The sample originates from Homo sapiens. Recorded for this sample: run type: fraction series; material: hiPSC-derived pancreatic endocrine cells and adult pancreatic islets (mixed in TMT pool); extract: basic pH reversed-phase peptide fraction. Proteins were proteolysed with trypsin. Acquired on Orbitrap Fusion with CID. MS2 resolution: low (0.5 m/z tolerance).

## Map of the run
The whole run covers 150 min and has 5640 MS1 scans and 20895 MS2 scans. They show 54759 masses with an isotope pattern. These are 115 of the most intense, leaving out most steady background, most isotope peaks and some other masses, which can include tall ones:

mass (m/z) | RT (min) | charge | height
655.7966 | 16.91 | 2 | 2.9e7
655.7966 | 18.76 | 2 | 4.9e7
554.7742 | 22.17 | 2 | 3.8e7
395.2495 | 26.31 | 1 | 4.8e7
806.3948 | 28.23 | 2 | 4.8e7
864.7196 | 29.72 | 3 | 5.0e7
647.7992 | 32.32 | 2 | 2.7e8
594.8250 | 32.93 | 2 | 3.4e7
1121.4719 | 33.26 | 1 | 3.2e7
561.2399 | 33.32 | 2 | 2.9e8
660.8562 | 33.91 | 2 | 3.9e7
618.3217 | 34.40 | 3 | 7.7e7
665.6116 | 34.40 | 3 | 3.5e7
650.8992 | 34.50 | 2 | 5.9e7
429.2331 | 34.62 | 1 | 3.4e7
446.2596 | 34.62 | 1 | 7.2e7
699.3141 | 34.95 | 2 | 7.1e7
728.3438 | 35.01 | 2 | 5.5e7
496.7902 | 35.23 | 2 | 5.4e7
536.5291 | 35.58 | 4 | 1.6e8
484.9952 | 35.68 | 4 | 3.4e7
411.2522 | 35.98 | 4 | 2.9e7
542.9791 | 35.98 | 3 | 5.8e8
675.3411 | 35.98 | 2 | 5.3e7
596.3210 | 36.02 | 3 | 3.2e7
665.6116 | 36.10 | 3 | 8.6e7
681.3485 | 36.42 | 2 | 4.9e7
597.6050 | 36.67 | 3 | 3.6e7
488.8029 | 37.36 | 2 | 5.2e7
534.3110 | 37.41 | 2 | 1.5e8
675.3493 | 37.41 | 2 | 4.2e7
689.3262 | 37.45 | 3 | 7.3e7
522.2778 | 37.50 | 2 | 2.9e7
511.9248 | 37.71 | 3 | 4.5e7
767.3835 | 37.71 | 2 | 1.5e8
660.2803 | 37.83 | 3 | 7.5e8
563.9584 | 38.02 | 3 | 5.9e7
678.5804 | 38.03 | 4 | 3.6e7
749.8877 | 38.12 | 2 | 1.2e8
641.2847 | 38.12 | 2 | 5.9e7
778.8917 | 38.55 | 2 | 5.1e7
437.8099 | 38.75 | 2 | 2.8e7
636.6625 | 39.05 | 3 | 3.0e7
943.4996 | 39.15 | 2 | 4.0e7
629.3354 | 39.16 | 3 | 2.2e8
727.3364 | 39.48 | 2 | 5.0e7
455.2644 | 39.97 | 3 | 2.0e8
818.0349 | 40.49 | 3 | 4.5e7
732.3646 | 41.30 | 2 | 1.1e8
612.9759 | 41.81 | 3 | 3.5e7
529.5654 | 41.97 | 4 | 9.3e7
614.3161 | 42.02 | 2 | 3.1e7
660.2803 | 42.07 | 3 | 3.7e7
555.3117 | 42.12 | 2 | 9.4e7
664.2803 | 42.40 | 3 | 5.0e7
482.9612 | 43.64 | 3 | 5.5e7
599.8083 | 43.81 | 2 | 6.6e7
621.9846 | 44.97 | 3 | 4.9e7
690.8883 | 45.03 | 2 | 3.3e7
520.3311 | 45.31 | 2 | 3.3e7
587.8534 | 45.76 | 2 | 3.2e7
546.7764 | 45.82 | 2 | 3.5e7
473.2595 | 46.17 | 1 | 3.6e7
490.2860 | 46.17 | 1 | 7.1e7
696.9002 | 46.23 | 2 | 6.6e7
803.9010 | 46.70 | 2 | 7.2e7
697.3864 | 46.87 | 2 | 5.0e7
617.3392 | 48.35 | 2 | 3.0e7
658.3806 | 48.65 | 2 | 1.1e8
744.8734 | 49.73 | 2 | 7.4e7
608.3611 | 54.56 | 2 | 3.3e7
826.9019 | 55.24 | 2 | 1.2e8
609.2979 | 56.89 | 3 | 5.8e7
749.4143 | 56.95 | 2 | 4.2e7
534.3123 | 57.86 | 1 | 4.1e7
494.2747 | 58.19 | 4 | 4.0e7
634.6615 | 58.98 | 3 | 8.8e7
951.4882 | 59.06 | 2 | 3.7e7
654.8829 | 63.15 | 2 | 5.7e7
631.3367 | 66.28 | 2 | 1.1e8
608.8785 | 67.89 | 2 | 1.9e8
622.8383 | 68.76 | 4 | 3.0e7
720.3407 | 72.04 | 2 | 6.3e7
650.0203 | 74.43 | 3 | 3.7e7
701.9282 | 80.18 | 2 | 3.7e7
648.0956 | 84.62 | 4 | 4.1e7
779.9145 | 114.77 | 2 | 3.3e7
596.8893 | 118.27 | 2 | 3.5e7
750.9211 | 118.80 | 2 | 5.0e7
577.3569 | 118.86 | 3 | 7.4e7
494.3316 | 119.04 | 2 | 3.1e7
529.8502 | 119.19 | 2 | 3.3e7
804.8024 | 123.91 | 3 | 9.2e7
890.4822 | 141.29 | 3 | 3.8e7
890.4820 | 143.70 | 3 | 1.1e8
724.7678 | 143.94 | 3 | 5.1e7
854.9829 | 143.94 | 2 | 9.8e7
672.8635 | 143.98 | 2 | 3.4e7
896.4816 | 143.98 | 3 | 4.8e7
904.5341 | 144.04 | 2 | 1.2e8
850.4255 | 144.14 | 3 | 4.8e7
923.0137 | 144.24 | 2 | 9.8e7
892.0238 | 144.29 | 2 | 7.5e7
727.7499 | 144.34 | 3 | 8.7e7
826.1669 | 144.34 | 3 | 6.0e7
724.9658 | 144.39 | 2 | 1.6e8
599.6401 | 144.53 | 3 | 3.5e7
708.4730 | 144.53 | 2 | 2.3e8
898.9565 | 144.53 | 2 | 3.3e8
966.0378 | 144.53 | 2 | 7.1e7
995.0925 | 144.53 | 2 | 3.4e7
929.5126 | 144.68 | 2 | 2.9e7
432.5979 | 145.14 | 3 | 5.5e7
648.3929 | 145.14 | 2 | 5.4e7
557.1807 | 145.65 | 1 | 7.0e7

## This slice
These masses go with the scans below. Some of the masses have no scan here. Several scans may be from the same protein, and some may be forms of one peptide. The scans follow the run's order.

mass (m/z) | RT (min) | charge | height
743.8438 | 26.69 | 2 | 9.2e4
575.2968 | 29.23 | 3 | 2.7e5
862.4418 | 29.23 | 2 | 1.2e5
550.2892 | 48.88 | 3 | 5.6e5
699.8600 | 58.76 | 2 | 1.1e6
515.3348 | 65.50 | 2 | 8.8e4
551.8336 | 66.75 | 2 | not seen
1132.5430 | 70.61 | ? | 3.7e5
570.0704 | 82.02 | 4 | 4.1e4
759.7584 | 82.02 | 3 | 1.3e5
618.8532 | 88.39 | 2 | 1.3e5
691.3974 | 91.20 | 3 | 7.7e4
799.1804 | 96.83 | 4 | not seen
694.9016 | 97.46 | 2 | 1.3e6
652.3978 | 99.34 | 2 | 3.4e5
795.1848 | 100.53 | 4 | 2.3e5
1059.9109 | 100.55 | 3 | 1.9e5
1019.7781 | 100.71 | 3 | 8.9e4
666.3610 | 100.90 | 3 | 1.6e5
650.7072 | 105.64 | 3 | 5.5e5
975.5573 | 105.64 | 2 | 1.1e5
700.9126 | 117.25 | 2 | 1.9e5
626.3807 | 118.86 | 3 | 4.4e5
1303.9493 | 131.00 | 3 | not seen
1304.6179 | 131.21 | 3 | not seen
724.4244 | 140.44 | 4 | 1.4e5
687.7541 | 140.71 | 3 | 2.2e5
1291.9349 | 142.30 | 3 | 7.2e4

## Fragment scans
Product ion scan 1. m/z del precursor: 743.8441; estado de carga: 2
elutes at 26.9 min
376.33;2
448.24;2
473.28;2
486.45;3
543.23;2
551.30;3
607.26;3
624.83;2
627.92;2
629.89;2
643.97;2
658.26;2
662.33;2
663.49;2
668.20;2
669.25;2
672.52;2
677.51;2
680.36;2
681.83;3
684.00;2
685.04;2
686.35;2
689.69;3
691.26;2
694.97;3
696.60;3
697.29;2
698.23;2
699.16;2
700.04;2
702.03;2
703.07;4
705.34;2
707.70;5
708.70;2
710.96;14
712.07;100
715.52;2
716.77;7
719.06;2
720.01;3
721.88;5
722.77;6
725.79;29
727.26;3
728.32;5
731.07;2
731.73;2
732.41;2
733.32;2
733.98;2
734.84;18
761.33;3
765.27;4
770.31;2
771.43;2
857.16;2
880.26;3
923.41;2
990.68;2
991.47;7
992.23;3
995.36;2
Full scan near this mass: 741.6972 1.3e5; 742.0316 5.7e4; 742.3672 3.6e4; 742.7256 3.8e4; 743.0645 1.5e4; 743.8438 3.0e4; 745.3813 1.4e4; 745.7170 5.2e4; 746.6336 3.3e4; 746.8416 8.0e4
Putative IDs: {"[+229.1629]-M[+15.9949]DDDEEMK[+229.1629]": "good, 90%"}
Source protein: Ubiquitin carboxyl-terminal hydrolase 9X (USP9X, Q93008) (or a close relative)
Peak identities: 376.33 -> y1, 607.26 -> b3, 734.84 -> precursor-H2O^2+, 765.27 -> y4, 880.26 -> y5, 995.36 -> y6

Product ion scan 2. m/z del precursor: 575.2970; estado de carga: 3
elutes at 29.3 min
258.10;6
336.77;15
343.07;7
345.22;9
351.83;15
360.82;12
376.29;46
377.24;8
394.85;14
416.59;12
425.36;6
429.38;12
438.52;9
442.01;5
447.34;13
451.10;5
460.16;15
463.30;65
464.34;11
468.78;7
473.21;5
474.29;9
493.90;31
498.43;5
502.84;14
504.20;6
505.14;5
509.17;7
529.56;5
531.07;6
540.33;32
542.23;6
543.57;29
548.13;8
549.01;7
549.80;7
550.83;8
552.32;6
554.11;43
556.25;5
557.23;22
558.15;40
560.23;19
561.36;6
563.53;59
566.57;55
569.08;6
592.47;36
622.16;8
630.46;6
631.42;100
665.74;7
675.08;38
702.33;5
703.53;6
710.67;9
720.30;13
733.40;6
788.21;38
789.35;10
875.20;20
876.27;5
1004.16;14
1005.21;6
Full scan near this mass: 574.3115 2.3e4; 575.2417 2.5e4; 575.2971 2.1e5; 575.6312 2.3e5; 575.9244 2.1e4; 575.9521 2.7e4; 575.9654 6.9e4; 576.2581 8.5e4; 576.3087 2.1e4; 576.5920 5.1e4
Putative IDs: {"[+229.1629]-SDQDLSEQESK[+229.1629]": "firm, 99%"}
Source protein: Sacsin (SACS, Q9NZJ4)
Peak identities: 360.82 -> y4^2+, 376.29 -> y1, 377.24 -> y1 isotope, 394.85 -> b5^2+, 425.36 -> y5^2+, 429.38 -> b6-H2O^2+, 438.52 -> b6^2+, 463.30 -> y2, 464.34 -> y2 isotope, 468.78 -> y6^2+, 493.90 -> b7-H2O^2+, 502.84 -> b7^2+, 542.23 -> b3-H2O, 560.23 -> b3, 561.36 -> b3 isotope, 566.57 -> b8^2+, 592.47 -> y3, 622.16 -> b9-H2O^2+, 631.42 -> b9^2+, 665.74 -> b10-H2O^2+, 675.08 -> b4 or b10^2+, 702.33 -> y4-H2O, 720.30 -> y4, 788.21 -> b5, 789.35 -> b5 isotope, 875.20 -> b6, 876.27 -> b6 isotope

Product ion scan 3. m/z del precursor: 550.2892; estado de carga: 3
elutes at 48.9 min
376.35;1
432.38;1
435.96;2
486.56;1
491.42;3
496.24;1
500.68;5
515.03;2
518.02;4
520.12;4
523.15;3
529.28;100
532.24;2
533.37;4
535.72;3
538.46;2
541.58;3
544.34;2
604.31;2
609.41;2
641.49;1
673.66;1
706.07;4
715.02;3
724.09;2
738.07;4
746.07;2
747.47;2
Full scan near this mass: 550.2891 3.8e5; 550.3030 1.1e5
Putative IDs: {"[+229.1629]-IRELEEAM[+15.9949]AGER": "good, 90%"}
Source protein: Lamin-B2 (LMNB2, Q03252)
Peak identities: 535.72 -> b7^2+, 609.41 -> b8^2+, 738.07 -> b11^2+

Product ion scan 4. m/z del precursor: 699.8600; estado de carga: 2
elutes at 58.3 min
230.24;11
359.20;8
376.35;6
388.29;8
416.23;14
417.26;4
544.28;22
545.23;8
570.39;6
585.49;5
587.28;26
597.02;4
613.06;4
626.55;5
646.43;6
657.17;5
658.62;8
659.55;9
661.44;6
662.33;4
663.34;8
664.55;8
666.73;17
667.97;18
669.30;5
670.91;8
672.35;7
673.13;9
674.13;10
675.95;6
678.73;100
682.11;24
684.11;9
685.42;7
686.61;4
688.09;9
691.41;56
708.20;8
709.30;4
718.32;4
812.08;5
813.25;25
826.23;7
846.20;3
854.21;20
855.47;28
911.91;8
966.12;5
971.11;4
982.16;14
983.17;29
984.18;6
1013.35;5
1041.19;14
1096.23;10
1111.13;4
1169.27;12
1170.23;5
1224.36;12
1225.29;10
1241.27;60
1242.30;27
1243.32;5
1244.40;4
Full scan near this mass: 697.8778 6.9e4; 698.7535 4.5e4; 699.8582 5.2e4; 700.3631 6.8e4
Putative IDs: {"[+229.1629]-WQFYQNQR": "firm, 99%"}
Source protein: Keratin, type II cuticular Hb5 (KRT85, P78386) (or a close relative), a common contaminant
Peak identities: 416.23 -> b1, 417.26 -> b1 isotope, 544.28 -> b2, 663.34 -> a3, 673.13 -> b3-H2O, 674.13 -> b3-NH3, 708.20 -> y5, 709.30 -> y5 isotope, 826.23 -> a4, 854.21 -> b4, 982.16 -> b5, 983.17 -> y7, 984.18 -> y7 isotope, 1096.23 -> b6, 1224.36 -> b7, 1225.29 -> b7 isotope

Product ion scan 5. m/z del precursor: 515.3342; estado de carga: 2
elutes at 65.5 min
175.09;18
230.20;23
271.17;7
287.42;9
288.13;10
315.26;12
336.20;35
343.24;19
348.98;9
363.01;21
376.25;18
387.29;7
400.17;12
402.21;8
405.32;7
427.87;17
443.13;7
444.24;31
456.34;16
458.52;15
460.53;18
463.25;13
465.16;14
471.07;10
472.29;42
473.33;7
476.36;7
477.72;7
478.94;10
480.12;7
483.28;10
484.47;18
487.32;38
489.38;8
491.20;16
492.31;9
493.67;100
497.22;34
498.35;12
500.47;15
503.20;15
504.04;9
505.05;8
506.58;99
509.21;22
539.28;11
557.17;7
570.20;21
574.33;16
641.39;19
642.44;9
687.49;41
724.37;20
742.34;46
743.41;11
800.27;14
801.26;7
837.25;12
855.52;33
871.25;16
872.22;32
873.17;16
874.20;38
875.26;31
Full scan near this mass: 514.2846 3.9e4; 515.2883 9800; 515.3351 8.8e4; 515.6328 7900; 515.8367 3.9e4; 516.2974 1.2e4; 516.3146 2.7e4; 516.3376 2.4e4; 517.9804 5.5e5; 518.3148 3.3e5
Putative IDs: {"[+229.1629]-ILNATLR": "tentative, 60%", "[+229.1629]-LINATLR": "tentative, 40%"}
Source protein: ATP-binding cassette sub-family C member 5 (ABCC5, O15440) (or a close relative)
Peak identities under the best match: 175.09 -> y1, 271.17 -> y2-NH3, 288.13 -> y2, 315.26 -> a1, 343.24 -> b1, 443.13 -> y4-NH3, 456.34 -> b2, 506.58 -> precursor-H2O^2+, 557.17 -> y5-NH3, 570.20 -> b3, 574.33 -> y5, 641.39 -> b4, 642.44 -> b4 isotope, 687.49 -> y6, 724.37 -> b5-H2O, 742.34 -> b5, 743.41 -> b5 isotope, 855.52 -> b6

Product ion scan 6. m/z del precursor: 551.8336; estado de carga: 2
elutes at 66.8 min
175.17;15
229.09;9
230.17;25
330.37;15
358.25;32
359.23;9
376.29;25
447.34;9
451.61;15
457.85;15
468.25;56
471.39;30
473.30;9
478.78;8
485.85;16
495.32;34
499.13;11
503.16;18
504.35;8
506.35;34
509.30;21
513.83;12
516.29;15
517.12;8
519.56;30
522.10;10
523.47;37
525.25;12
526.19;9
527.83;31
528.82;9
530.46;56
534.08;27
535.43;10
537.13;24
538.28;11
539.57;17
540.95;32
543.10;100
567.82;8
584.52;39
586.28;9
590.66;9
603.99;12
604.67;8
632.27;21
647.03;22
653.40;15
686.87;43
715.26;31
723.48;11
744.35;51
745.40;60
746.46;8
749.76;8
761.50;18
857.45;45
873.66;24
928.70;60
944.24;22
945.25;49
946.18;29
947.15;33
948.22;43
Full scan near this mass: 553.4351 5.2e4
Putative IDs: {"[+229.1629]-QLLC[+57.0215]IAR": "good, 85%", "[+229.1629]-QLLC[+57.0215]LAR": "speculative, 10%"}
Source protein: ATP-binding cassette sub-family C member 5 (ABCC5, O15440) (or a close relative)
Peak identities under the best match: 175.17 -> y1, 229.09 -> y2-NH3, 330.37 -> a1, 358.25 -> b1, 471.39 -> b2, 543.10 -> precursor-H2O^2+, 584.52 -> b3, 632.27 -> y5, 744.35 -> b4, 745.40 -> y6, 746.46 -> y6 isotope, 857.45 -> b5, 928.70 -> b6

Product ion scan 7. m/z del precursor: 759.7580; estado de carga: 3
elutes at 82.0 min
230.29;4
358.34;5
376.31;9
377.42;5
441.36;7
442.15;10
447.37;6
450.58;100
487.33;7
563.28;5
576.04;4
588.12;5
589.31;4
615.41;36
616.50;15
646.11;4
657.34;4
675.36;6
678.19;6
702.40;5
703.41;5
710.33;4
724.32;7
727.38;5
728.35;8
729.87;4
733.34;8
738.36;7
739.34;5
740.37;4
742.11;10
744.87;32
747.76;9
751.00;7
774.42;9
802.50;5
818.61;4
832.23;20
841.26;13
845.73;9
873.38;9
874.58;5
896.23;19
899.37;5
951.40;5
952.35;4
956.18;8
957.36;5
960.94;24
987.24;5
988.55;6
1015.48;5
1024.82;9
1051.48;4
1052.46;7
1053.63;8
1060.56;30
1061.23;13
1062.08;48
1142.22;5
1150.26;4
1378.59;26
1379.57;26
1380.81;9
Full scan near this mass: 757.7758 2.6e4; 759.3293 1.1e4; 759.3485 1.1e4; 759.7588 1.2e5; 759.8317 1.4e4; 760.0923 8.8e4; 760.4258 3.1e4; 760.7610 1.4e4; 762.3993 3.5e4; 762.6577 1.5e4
Putative IDs: {"[+229.1629]-QETSVVNYIDQRPAAK[+229.1629]": "firm, 99%"}
Source protein: Proton-activated chloride channel (PACC1, Q9H813)
Peak identities: 376.31 -> y1, 447.37 -> y2, 450.58 -> y6^2+, 487.33 -> b2, 576.04 -> b8^2+, 615.41 -> y4, 616.50 -> y4 isotope, 646.11 -> y9^2+, 657.34 -> b4-H2O, 675.36 -> b4, 744.87 -> b11-H2O^2+, 774.42 -> b5, 832.23 -> b12^2+, 845.73 -> y13^2+, 873.38 -> b6, 896.23 -> y14^2+, 960.94 -> y15^2+, 1378.59 -> b10, 1379.57 -> b10 isotope

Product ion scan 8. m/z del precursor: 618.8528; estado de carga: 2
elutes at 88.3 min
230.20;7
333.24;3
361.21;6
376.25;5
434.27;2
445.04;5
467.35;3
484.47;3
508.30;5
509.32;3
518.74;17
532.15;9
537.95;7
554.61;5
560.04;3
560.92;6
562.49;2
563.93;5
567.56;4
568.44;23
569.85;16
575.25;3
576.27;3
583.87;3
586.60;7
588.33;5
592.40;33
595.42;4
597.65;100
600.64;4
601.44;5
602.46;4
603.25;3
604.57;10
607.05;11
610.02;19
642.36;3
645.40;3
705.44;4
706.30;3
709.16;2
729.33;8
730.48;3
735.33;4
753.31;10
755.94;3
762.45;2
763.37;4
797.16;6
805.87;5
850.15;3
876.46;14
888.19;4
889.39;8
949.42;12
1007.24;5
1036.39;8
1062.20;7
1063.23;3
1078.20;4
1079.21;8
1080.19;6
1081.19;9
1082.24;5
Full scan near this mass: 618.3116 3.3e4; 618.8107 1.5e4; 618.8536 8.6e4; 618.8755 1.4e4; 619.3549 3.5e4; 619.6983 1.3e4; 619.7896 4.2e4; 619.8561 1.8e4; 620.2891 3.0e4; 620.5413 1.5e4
Putative IDs: {"[+229.1629]-MFSGTPVIR": "firm, 99%"}
Source protein: Growth arrest-specific protein 6 (GAS6, Q14393)
Peak identities: 333.24 -> a1, 361.21 -> b1, 508.30 -> b2, 610.02 -> precursor-H2O^2+, 642.36 -> y6, 729.33 -> y7, 730.48 -> y7 isotope, 735.33 -> b5-H2O, 753.31 -> b5, 876.46 -> y8, 949.42 -> b7

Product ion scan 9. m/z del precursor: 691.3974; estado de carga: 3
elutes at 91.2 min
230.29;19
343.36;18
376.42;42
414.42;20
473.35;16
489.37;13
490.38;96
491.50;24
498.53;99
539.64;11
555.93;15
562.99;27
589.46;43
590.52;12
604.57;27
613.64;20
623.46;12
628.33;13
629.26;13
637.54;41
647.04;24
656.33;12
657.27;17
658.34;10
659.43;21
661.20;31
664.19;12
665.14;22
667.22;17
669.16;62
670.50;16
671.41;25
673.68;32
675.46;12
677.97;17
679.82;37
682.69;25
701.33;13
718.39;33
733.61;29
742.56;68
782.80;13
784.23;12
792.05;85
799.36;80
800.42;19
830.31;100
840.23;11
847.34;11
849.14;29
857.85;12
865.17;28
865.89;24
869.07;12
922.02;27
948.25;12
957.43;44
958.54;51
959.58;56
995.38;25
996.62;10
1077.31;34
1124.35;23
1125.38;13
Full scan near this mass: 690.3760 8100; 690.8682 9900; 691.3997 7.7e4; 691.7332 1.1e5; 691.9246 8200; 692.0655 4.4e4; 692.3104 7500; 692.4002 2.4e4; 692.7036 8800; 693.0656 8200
Putative IDs: {"[+229.1629]-ILSQQPVETEEVNK[+229.1629]": "good, 90%"}
Source protein: Zinc finger protein Rlf (RLF, Q13129)
Peak identities: 343.36 -> b1, 376.42 -> y1, 473.35 -> y2-NH3, 489.37 -> b7-H2O^2+, 490.38 -> y2, 491.50 -> y2 isotope, 498.53 -> b7^2+, 539.64 -> y7^2+, 562.99 -> b8^2+, 589.46 -> y3, 590.52 -> y3 isotope, 613.64 -> b9^2+, 637.54 -> y9^2+, 669.16 -> b10-H2O^2+, 671.41 -> b4, 677.97 -> b10^2+, 701.33 -> y10^2+ or y4-NH3, 718.39 -> y4, 742.56 -> b11^2+, 792.05 -> b12^2+, 799.36 -> b5, 800.42 -> b5 isotope, 847.34 -> y5, 849.14 -> b13^2+, 865.89 -> y13^2+, 995.38 -> b7, 1077.31 -> y7

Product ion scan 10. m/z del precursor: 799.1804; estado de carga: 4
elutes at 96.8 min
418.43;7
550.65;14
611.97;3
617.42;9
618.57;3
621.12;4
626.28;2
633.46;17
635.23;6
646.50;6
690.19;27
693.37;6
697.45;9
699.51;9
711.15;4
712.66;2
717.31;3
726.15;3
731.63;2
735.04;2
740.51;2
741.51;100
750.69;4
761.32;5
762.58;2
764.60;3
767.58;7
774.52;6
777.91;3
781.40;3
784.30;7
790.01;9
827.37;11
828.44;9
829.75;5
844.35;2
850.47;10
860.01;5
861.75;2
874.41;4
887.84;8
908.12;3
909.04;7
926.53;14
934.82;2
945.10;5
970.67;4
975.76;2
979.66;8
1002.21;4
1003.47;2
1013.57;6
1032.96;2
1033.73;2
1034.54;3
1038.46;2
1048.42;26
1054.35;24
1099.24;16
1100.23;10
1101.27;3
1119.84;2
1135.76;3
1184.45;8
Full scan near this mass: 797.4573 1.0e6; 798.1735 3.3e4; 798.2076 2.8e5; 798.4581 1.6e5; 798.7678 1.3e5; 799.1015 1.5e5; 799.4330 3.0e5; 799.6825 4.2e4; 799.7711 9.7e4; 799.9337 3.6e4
Putative IDs: {"[+229.1629]-NSGEPLPPK[+229.1629]PGPGSPSHPGALDLDGVSR": "firm, 99%"}
Source protein: SH3 and PX domain-containing protein 2B (SH3PXD2B, A1X283)
Peak identities: 418.43 -> y4, 550.65 -> y11^2+, 617.42 -> b4, 618.57 -> b4 isotope, 646.50 -> y6, 690.19 -> b9^2+, 697.45 -> b5-NH3, 699.51 -> b17^3+, 761.32 -> y7, 790.01 -> y22^3+, 827.37 -> b6, 850.47 -> b22^3+, 874.41 -> y8, 887.84 -> b14^2+ or b23^3+, 926.53 -> b24^3+, 979.66 -> b16^2+, 1048.42 -> b17^2+, 1135.76 -> y21^2+, 1184.45 -> y22^2+

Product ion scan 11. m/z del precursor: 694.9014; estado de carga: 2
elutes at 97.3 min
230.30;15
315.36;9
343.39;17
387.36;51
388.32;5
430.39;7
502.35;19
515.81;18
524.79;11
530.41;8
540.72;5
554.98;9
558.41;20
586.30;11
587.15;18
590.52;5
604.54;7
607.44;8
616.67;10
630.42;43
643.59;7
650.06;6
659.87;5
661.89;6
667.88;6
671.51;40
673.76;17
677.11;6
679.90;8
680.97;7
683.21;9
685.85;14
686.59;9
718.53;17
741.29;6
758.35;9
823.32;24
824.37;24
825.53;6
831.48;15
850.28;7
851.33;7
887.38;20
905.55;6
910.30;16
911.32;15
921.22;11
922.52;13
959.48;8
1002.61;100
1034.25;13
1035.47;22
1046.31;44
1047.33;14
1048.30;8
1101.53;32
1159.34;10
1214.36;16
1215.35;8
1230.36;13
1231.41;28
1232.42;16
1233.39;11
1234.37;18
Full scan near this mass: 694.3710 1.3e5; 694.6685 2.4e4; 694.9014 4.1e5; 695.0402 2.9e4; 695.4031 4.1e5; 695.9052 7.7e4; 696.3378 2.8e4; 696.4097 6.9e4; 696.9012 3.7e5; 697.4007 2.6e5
Putative IDs: {"[+229.1629]-LSQISEDVIR": "firm, 99%"}
Source protein: SLIT-ROBO Rho GTPase-activating protein 3 (SRGAP3, O43295)
Peak identities: 315.36 -> a1, 343.39 -> b1, 387.36 -> y3, 388.32 -> y3 isotope, 430.39 -> b2, 502.35 -> y4, 530.41 -> a3, 558.41 -> b3, 643.59 -> a4, 671.51 -> b4, 685.85 -> precursor-H2O^2+, 718.53 -> y6, 758.35 -> b5, 831.48 -> y7, 887.38 -> b6, 959.48 -> y8, 1002.61 -> b7, 1046.31 -> y9, 1047.33 -> y9 isotope, 1101.53 -> b8

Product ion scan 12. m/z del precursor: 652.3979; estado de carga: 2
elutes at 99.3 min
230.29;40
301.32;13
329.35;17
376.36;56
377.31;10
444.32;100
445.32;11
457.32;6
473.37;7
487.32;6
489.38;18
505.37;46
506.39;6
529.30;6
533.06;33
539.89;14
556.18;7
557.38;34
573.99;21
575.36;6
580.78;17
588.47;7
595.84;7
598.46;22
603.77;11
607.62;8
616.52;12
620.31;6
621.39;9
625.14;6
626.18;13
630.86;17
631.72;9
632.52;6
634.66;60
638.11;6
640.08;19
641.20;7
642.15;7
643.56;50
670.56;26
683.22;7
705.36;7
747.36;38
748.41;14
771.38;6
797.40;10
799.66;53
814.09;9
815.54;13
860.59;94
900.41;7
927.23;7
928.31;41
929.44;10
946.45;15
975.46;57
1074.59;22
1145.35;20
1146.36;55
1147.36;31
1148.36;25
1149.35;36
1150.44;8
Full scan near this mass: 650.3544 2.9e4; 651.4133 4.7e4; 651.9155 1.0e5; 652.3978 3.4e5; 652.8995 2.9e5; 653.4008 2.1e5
Putative IDs: {"[+229.1629]-VDLLEEK[+229.1629]": "firm, 99%"}
Source protein: Epidermal growth factor-like protein 7 (EGFL7, Q9UHF1)
Peak identities: 301.32 -> a1, 329.35 -> b1, 376.36 -> y1, 377.31 -> y1 isotope, 444.32 -> b2, 445.32 -> b2 isotope, 487.32 -> y2-H2O, 505.37 -> y2, 506.39 -> y2 isotope, 529.30 -> a3, 557.38 -> b3, 616.52 -> y3-H2O, 634.66 -> y3, 643.56 -> precursor-H2O^2+, 670.56 -> b4, 747.36 -> y4, 748.41 -> y4 isotope, 799.66 -> b5, 860.59 -> y5, 975.46 -> y6

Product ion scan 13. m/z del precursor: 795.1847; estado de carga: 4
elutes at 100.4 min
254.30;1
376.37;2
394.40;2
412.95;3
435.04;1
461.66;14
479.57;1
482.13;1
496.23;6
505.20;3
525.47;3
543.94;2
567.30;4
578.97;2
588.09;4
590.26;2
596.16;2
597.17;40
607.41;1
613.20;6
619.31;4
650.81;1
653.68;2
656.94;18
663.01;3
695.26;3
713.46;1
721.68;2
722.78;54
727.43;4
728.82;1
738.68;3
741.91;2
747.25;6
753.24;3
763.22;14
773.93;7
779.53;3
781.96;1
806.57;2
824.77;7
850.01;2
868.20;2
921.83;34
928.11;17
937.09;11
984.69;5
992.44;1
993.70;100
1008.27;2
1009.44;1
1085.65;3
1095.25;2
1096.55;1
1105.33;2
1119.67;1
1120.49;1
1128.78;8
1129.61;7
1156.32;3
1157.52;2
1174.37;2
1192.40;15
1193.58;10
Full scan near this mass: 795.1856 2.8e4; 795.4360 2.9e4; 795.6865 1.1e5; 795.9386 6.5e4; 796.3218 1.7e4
Putative IDs: {"[+229.1629]-NQSPTEAEK[+229.1629]PASSSLPSSPPPQLLTR": "good, 90%"}
Source protein: Nuclear pore complex protein Nup88 (NUP88, Q99567)
Peak identities: 412.95 -> y7^2+, 461.66 -> y8^2+, 597.17 -> y11^2+, 722.78 -> b9^2+, 727.43 -> y6, 824.77 -> y7, 921.83 -> y8, 928.11 -> b14-H2O^2+, 937.09 -> b14^2+, 984.69 -> b15-H2O^2+, 993.70 -> b15^2+, 1085.65 -> b17^2+

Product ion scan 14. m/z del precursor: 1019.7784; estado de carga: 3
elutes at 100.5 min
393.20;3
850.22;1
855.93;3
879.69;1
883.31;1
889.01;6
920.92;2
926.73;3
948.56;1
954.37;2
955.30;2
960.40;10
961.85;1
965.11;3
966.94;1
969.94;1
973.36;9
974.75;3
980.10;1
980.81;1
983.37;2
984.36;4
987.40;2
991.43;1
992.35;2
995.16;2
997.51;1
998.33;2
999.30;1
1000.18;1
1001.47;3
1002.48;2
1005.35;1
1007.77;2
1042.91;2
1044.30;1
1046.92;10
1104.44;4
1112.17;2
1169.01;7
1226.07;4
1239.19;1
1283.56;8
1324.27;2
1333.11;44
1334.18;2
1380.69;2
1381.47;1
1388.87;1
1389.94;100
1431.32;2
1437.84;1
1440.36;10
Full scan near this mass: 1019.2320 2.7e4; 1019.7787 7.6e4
Putative IDs: {"[+229.1629]-TC[+57.0215]NC[+57.0215]ETEDYGEK[+229.1629]FDENDVITC[+57.0215]": "firm, 99%"}
Source protein: Heterogeneous nuclear ribonucleoprotein U (HNRNPU, Q00839)
Peak identities: 393.20 -> y3, 973.36 -> b12^2+, 1046.92 -> b13^2+, 1104.44 -> b14^2+, 1169.01 -> b15^2+, 1226.07 -> b16^2+, 1283.56 -> b17^2+, 1333.11 -> b18^2+, 1389.94 -> b19^2+, 1431.32 -> b20-H2O^2+, 1440.36 -> b20^2+

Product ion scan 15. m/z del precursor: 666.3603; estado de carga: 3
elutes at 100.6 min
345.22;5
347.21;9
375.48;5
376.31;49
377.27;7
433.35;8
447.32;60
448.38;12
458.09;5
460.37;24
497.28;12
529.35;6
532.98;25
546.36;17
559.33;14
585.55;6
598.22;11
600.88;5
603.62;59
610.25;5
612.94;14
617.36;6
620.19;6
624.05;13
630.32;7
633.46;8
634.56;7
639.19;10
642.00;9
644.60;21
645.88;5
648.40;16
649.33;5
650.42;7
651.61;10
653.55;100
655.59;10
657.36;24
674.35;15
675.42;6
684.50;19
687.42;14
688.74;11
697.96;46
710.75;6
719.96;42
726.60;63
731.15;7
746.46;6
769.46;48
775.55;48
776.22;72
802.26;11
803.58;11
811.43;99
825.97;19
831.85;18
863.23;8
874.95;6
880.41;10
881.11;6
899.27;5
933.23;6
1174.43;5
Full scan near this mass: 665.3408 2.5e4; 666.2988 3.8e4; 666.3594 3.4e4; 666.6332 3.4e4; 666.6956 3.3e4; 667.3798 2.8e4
Putative IDs: {"[+229.1629]-ELDM[+15.9949]EPYTVAGVAK[+229.1629]": "firm, 99%"}
Source protein: Ubiquitin carboxyl-terminal hydrolase 9X (USP9X, Q93008)
Peak identities: 376.31 -> y1, 377.27 -> y1 isotope, 447.32 -> y2, 448.38 -> y2 isotope, 529.35 -> y3-NH3, 546.36 -> y3, 559.33 -> a3, 612.94 -> b8^2+, 653.55 -> b9-H2O^2+, 657.36 -> y5-NH3, 674.35 -> y5, 675.42 -> y5 isotope, 697.96 -> b10^2+, 726.60 -> b11^2+, 776.22 -> b12^2+, 811.43 -> b13^2+

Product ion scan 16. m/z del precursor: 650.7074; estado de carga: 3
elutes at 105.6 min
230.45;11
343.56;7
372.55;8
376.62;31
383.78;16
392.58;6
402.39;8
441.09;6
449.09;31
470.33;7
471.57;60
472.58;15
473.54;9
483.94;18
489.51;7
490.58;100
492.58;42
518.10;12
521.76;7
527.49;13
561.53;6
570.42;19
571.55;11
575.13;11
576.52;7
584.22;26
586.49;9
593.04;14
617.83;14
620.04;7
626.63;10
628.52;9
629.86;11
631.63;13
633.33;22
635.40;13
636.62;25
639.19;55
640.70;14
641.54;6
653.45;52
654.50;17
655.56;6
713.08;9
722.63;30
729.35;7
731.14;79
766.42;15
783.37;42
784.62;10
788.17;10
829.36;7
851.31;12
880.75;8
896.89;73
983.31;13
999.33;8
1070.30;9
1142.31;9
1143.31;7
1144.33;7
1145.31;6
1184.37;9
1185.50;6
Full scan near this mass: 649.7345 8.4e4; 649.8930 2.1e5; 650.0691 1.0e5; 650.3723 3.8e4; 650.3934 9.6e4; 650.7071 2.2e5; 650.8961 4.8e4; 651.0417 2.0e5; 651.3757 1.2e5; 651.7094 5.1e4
Putative IDs: {"[+229.1629]-LQPSQLSSNLYNK[+229.1629]": "firm, 99%"}
Source protein: Sacsin (SACS, Q9NZJ4)
Peak identities: 343.56 -> b1, 376.62 -> y1, 441.09 -> y5^2+, 449.09 -> b6^2+, 471.57 -> b2, 472.58 -> b2 isotope, 490.58 -> y2, 492.58 -> b7^2+, 584.22 -> b9-H2O^2+ or y8^2+, 593.04 -> b9^2+, 640.70 -> b10-H2O^2+, 653.45 -> y3, 654.50 -> y3 isotope, 731.14 -> b11^2+, 766.42 -> y4, 783.37 -> b5, 788.17 -> b12^2+, 880.75 -> y5, 896.89 -> b6

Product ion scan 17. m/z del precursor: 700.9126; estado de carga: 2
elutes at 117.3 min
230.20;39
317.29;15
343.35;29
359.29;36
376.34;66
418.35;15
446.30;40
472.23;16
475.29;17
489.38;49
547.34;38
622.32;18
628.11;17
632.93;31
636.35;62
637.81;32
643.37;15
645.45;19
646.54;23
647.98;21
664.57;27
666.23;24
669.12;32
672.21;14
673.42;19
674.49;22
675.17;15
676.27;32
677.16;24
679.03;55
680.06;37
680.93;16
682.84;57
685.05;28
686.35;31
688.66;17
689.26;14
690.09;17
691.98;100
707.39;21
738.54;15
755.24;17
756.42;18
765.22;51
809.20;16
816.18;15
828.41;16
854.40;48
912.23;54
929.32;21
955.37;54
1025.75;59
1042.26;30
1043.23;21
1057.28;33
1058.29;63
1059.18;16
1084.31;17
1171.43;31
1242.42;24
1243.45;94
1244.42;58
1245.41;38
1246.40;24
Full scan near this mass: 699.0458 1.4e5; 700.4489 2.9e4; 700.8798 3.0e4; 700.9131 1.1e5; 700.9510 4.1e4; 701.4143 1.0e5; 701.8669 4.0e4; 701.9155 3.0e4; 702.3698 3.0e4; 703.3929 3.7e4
Putative IDs: {"[+229.1629]-SETFAFLK[+229.1629]": "firm, 99%"}
Source protein: Sacsin (SACS, Q9NZJ4)
Peak identities: 317.29 -> b1, 376.34 -> y1, 418.35 -> a2, 446.30 -> b2, 472.23 -> y2-NH3, 489.38 -> y2, 547.34 -> b3, 636.35 -> y3, 691.98 -> precursor-H2O^2+, 707.39 -> y4, 765.22 -> b5, 854.40 -> y5, 955.37 -> y6

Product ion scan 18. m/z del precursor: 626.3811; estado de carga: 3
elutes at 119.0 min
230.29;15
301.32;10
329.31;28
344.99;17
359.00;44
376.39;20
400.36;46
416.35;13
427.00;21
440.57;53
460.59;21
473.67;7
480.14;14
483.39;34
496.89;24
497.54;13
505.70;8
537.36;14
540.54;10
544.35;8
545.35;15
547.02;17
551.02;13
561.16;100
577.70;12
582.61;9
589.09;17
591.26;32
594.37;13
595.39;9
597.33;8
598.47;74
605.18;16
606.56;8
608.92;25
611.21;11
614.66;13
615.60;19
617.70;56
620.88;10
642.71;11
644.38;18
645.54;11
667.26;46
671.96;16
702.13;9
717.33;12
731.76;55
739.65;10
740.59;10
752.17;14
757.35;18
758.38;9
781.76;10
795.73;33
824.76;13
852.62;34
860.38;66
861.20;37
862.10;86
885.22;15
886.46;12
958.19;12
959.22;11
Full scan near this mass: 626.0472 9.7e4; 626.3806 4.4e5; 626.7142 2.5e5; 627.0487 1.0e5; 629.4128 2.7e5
Putative IDs: {"[+229.1629]-K[+229.1629]EYIQLVEQLR": "firm, 99%"}
Source protein: Very low-density lipoprotein receptor (VLDLR, P98155)
Peak identities: 359.00 -> b2^2+, 416.35 -> y3, 440.57 -> b3^2+, 496.89 -> b4^2+, 545.35 -> y4, 561.16 -> b5^2+, 617.70 -> b6^2+, 644.38 -> y5, 667.26 -> b7^2+, 731.76 -> b8^2+, 757.35 -> y6, 758.38 -> y6 isotope, 795.73 -> b9^2+

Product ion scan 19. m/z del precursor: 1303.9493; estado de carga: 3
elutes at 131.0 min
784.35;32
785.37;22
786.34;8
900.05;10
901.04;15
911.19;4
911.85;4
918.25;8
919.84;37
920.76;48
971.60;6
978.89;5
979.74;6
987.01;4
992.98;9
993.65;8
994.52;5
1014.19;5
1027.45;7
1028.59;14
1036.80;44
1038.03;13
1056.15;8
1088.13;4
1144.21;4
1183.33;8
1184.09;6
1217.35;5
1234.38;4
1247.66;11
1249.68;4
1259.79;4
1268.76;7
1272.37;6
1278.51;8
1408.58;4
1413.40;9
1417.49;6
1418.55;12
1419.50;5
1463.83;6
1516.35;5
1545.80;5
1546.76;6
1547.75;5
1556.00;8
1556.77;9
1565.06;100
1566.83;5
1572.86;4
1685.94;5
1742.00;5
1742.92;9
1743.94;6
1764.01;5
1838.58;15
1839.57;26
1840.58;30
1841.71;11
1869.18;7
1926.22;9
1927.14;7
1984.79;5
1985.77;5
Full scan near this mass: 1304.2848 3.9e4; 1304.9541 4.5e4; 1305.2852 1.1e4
Putative IDs: {"[+229.1629]-RPYTGNPQYTYNNWSPPVQSNETSN[+0.9840]GYFLER": "fair, 75%"}
Source protein: Ubiquitin carboxyl-terminal hydrolase 9X (USP9X, Q93008), if the peptide is right
Peak identities: 784.35 -> y6, 900.05 -> b13^2+, 919.84 -> y16^2+, 992.98 -> b14^2+, 1036.80 -> b15^2+, 1183.33 -> b18^2+, 1417.49 -> y12, 1545.80 -> y13, 1838.58 -> y16, 1984.79 -> b14, 1985.77 -> b14 isotope

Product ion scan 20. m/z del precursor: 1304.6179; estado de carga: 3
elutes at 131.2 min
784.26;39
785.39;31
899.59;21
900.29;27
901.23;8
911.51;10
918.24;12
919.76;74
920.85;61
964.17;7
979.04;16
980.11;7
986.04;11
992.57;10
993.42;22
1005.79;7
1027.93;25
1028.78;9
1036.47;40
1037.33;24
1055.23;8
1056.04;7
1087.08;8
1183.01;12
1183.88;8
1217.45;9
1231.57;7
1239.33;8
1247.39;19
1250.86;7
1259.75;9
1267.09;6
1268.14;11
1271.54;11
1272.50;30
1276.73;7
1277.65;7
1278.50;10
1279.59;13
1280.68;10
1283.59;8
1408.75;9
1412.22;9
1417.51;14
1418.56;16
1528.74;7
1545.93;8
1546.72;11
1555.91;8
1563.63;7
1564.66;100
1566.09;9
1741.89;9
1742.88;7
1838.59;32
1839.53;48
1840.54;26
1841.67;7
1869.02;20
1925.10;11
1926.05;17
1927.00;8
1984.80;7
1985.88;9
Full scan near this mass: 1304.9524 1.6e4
Putative IDs: {"[+229.1629]-RPYTGNPQYTYNNWSPPVQSNETSN[+0.9840]GYFLER picked at isotope +2": "tentative, 40%"}
Source protein: Ubiquitin carboxyl-terminal hydrolase 9X (USP9X, Q93008), if the peptide is right
Peak identities: 784.26 -> y6, 900.29 -> b6-H2O or b13^2+, 918.24 -> b6, 919.76 -> y16^2+, 993.42 -> b14^2+, 1027.93 -> b15-NH3^2+ or b15-H2O^2+, 1036.47 -> b15^2+, 1183.01 -> b18^2+, 1247.39 -> b19^2+, 1278.50 -> a9, 1412.22 -> b22^2+, 1417.51 -> y12, 1418.56 -> y12 isotope, 1563.63 -> b25^2+, 1741.89 -> y15, 1742.88 -> y15 isotope, 1838.59 -> y16, 1984.80 -> b14, 1985.88 -> b14 isotope

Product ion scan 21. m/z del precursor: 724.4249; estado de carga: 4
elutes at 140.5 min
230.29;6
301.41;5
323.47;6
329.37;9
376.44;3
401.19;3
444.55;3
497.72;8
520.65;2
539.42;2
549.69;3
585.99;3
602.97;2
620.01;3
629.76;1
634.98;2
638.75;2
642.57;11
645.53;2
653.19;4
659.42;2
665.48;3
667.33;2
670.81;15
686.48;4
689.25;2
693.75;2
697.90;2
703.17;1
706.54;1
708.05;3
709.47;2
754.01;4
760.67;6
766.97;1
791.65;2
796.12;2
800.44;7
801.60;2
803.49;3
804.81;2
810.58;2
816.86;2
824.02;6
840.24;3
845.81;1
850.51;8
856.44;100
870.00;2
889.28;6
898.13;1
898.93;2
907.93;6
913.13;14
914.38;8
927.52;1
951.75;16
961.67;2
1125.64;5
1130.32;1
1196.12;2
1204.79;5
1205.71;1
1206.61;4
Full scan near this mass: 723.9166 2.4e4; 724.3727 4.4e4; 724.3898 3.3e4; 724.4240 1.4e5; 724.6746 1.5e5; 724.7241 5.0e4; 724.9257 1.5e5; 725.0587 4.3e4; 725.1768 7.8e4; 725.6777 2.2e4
Putative IDs: {"[+229.1629]-VPPIK[+229.1629]PNAGEESVMNLDK[+229.1629]LR": "firm, 99%"}
Source protein: Succinate dehydrogenase [ubiquinone] flavoprotein subunit, mitochondrial (SDHA, P31040)
Peak identities: 301.41 -> a1, 323.47 -> y3^2+, 329.37 -> b1, 497.72 -> b5^2+, 638.75 -> b8^2+, 645.53 -> y3, 760.67 -> y4, 796.12 -> b11^2+, 810.58 -> y12^2+, 856.44 -> y19^3+, 889.28 -> b13^2+, 951.75 -> y15^2+, 1125.64 -> b17^2+, 1204.79 -> b7, 1205.71 -> b7 isotope

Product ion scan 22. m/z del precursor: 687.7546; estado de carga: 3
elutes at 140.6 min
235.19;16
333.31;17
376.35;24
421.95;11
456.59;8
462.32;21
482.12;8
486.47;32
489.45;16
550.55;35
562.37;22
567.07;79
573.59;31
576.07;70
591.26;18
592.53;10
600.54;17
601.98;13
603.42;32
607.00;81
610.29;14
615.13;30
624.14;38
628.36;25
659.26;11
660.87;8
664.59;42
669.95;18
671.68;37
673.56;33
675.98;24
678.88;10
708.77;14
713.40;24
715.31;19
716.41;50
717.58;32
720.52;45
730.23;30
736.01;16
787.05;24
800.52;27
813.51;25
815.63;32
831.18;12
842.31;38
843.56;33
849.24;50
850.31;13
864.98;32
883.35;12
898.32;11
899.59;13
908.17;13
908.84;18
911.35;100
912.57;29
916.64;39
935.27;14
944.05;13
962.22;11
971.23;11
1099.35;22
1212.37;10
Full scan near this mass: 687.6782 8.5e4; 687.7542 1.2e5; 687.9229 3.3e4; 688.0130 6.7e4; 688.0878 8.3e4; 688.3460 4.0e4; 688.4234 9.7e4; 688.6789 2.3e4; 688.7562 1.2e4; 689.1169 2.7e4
Putative IDs: {"[+229.1629]-VLGESPVPHTVLNLK[+229.1629]": "firm, 99%"}
Source protein: a variant or close relative of Agrin (AGRN, O00468)
Peak identities: 376.35 -> y1, 456.59 -> b7^2+, 489.45 -> y2, 573.59 -> b9^2+, 576.07 -> y8^2+, 603.42 -> y3, 610.29 -> b4-H2O, 615.13 -> b10-H2O^2+, 624.14 -> b10^2+, 628.36 -> b4, 664.59 -> b11-H2O^2+, 673.56 -> b11^2+, 715.31 -> b5, 716.41 -> y4, 730.23 -> b12^2+, 787.05 -> b13^2+, 815.63 -> y5, 899.59 -> y6-NH3, 911.35 -> b7, 916.64 -> y6

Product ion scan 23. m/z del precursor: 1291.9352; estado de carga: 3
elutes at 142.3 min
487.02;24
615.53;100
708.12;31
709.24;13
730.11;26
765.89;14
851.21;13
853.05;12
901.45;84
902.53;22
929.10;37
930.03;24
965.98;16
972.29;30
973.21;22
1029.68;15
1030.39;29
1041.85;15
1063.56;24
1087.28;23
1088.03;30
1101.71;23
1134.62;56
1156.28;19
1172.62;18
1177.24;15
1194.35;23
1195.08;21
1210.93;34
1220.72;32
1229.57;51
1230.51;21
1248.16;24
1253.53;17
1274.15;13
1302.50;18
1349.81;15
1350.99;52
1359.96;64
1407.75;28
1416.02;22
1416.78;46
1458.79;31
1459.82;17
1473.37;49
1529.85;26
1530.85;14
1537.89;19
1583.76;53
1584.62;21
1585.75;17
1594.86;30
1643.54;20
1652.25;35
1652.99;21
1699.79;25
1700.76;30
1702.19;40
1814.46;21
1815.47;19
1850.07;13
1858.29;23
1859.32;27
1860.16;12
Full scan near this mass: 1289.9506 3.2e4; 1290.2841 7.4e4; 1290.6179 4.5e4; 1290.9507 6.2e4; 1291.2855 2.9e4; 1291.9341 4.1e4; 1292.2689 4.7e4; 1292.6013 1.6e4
Putative IDs: no peptide assigned

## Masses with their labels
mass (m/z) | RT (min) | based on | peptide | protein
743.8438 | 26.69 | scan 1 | [+229.1629]-M[+15.9949]DDDEEMK[+229.1629] | USP9X (or a close relative)
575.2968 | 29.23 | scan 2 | [+229.1629]-SDQDLSEQESK[+229.1629] | SACS
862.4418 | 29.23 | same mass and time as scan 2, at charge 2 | [+229.1629]-SDQDLSEQESK[+229.1629] | SACS
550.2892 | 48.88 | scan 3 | [+229.1629]-IRELEEAM[+15.9949]AGER | LMNB2
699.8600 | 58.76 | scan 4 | [+229.1629]-WQFYQNQR | KRT85 (or a close relative), a contaminant
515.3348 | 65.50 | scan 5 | [+229.1629]-ILNATLR (I or L uncertain) | ABCC5 (or a close relative)
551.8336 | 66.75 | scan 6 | [+229.1629]-QLLC[+57.0215]IAR | ABCC5 (or a close relative)
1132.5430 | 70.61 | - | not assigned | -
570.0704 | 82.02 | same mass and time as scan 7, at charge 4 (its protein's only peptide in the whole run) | [+229.1629]-QETSVVNYIDQRPAAK[+229.1629] | PACC1 (rests on one peptide)
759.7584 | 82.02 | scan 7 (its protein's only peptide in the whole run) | [+229.1629]-QETSVVNYIDQRPAAK[+229.1629] | PACC1 (rests on one peptide)
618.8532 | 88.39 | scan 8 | [+229.1629]-MFSGTPVIR | GAS6
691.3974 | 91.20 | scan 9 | [+229.1629]-ILSQQPVETEEVNK[+229.1629] | RLF
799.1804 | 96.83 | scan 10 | [+229.1629]-NSGEPLPPK[+229.1629]PGPGSPSHPGALDLDGVSR | SH3PXD2B
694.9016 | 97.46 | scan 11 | [+229.1629]-LSQISEDVIR | SRGAP3
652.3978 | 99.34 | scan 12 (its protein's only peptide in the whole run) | [+229.1629]-VDLLEEK[+229.1629] | EGFL7 (rests on one peptide)
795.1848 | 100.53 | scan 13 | [+229.1629]-NQSPTEAEK[+229.1629]PASSSLPSSPPPQLLTR | NUP88
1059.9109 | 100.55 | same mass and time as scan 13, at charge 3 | [+229.1629]-NQSPTEAEK[+229.1629]PASSSLPSSPPPQLLTR | NUP88
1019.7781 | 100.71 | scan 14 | [+229.1629]-TC[+57.0215]NC[+57.0215]ETEDYGEK[+229.1629]FDENDVITC[+57.0215] | HNRNPU
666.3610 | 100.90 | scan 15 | [+229.1629]-ELDM[+15.9949]EPYTVAGVAK[+229.1629] | USP9X
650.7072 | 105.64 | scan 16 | [+229.1629]-LQPSQLSSNLYNK[+229.1629] | SACS
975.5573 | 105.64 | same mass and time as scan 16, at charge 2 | [+229.1629]-LQPSQLSSNLYNK[+229.1629] | SACS
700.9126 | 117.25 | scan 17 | [+229.1629]-SETFAFLK[+229.1629] | SACS
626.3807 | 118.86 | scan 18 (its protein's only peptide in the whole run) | [+229.1629]-K[+229.1629]EYIQLVEQLR | VLDLR (rests on one peptide)
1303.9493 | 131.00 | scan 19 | [+229.1629]-RPYTGNPQYTYNNWSPPVQSNETSN[+0.9840]GYFLER (uncertain) | USP9X, if the peptide is right
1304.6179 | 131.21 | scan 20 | [+229.1629]-RPYTGNPQYTYNNWSPPVQSNETSN[+0.9840]GYFLER picked at isotope +2 (only a guess) | USP9X, if the peptide is right
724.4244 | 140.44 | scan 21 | [+229.1629]-VPPIK[+229.1629]PNAGEESVMNLDK[+229.1629]LR | SDHA
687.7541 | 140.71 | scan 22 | [+229.1629]-VLGESPVPHTVLNLK[+229.1629] | a variant or close relative of AGRN
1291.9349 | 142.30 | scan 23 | not assigned | -

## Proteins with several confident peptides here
- Scans 1 and 15: 2 peptides of Ubiquitin carboxyl-terminal hydrolase 9X (USP9X, Q93008). These scans cover residues 1821-1834 and 1910-1917 of its 2554 residues. 1 of the peptides could also come from a close relative. Scans 19 and 20 may belong here too.
- Scans 2, 16 and 17: 3 peptides of Sacsin (SACS, Q9NZJ4). These scans cover residues 277-289, 1343-1353 and 4070-4077 of its 4579 residues.
- Scans 5 and 6: 2 peptides of ATP-binding cassette sub-family C member 5 (ABCC5, O15440). These scans cover residues 634-640 and 1336-1342 of its 1437 residues. Each could also come from a close relative.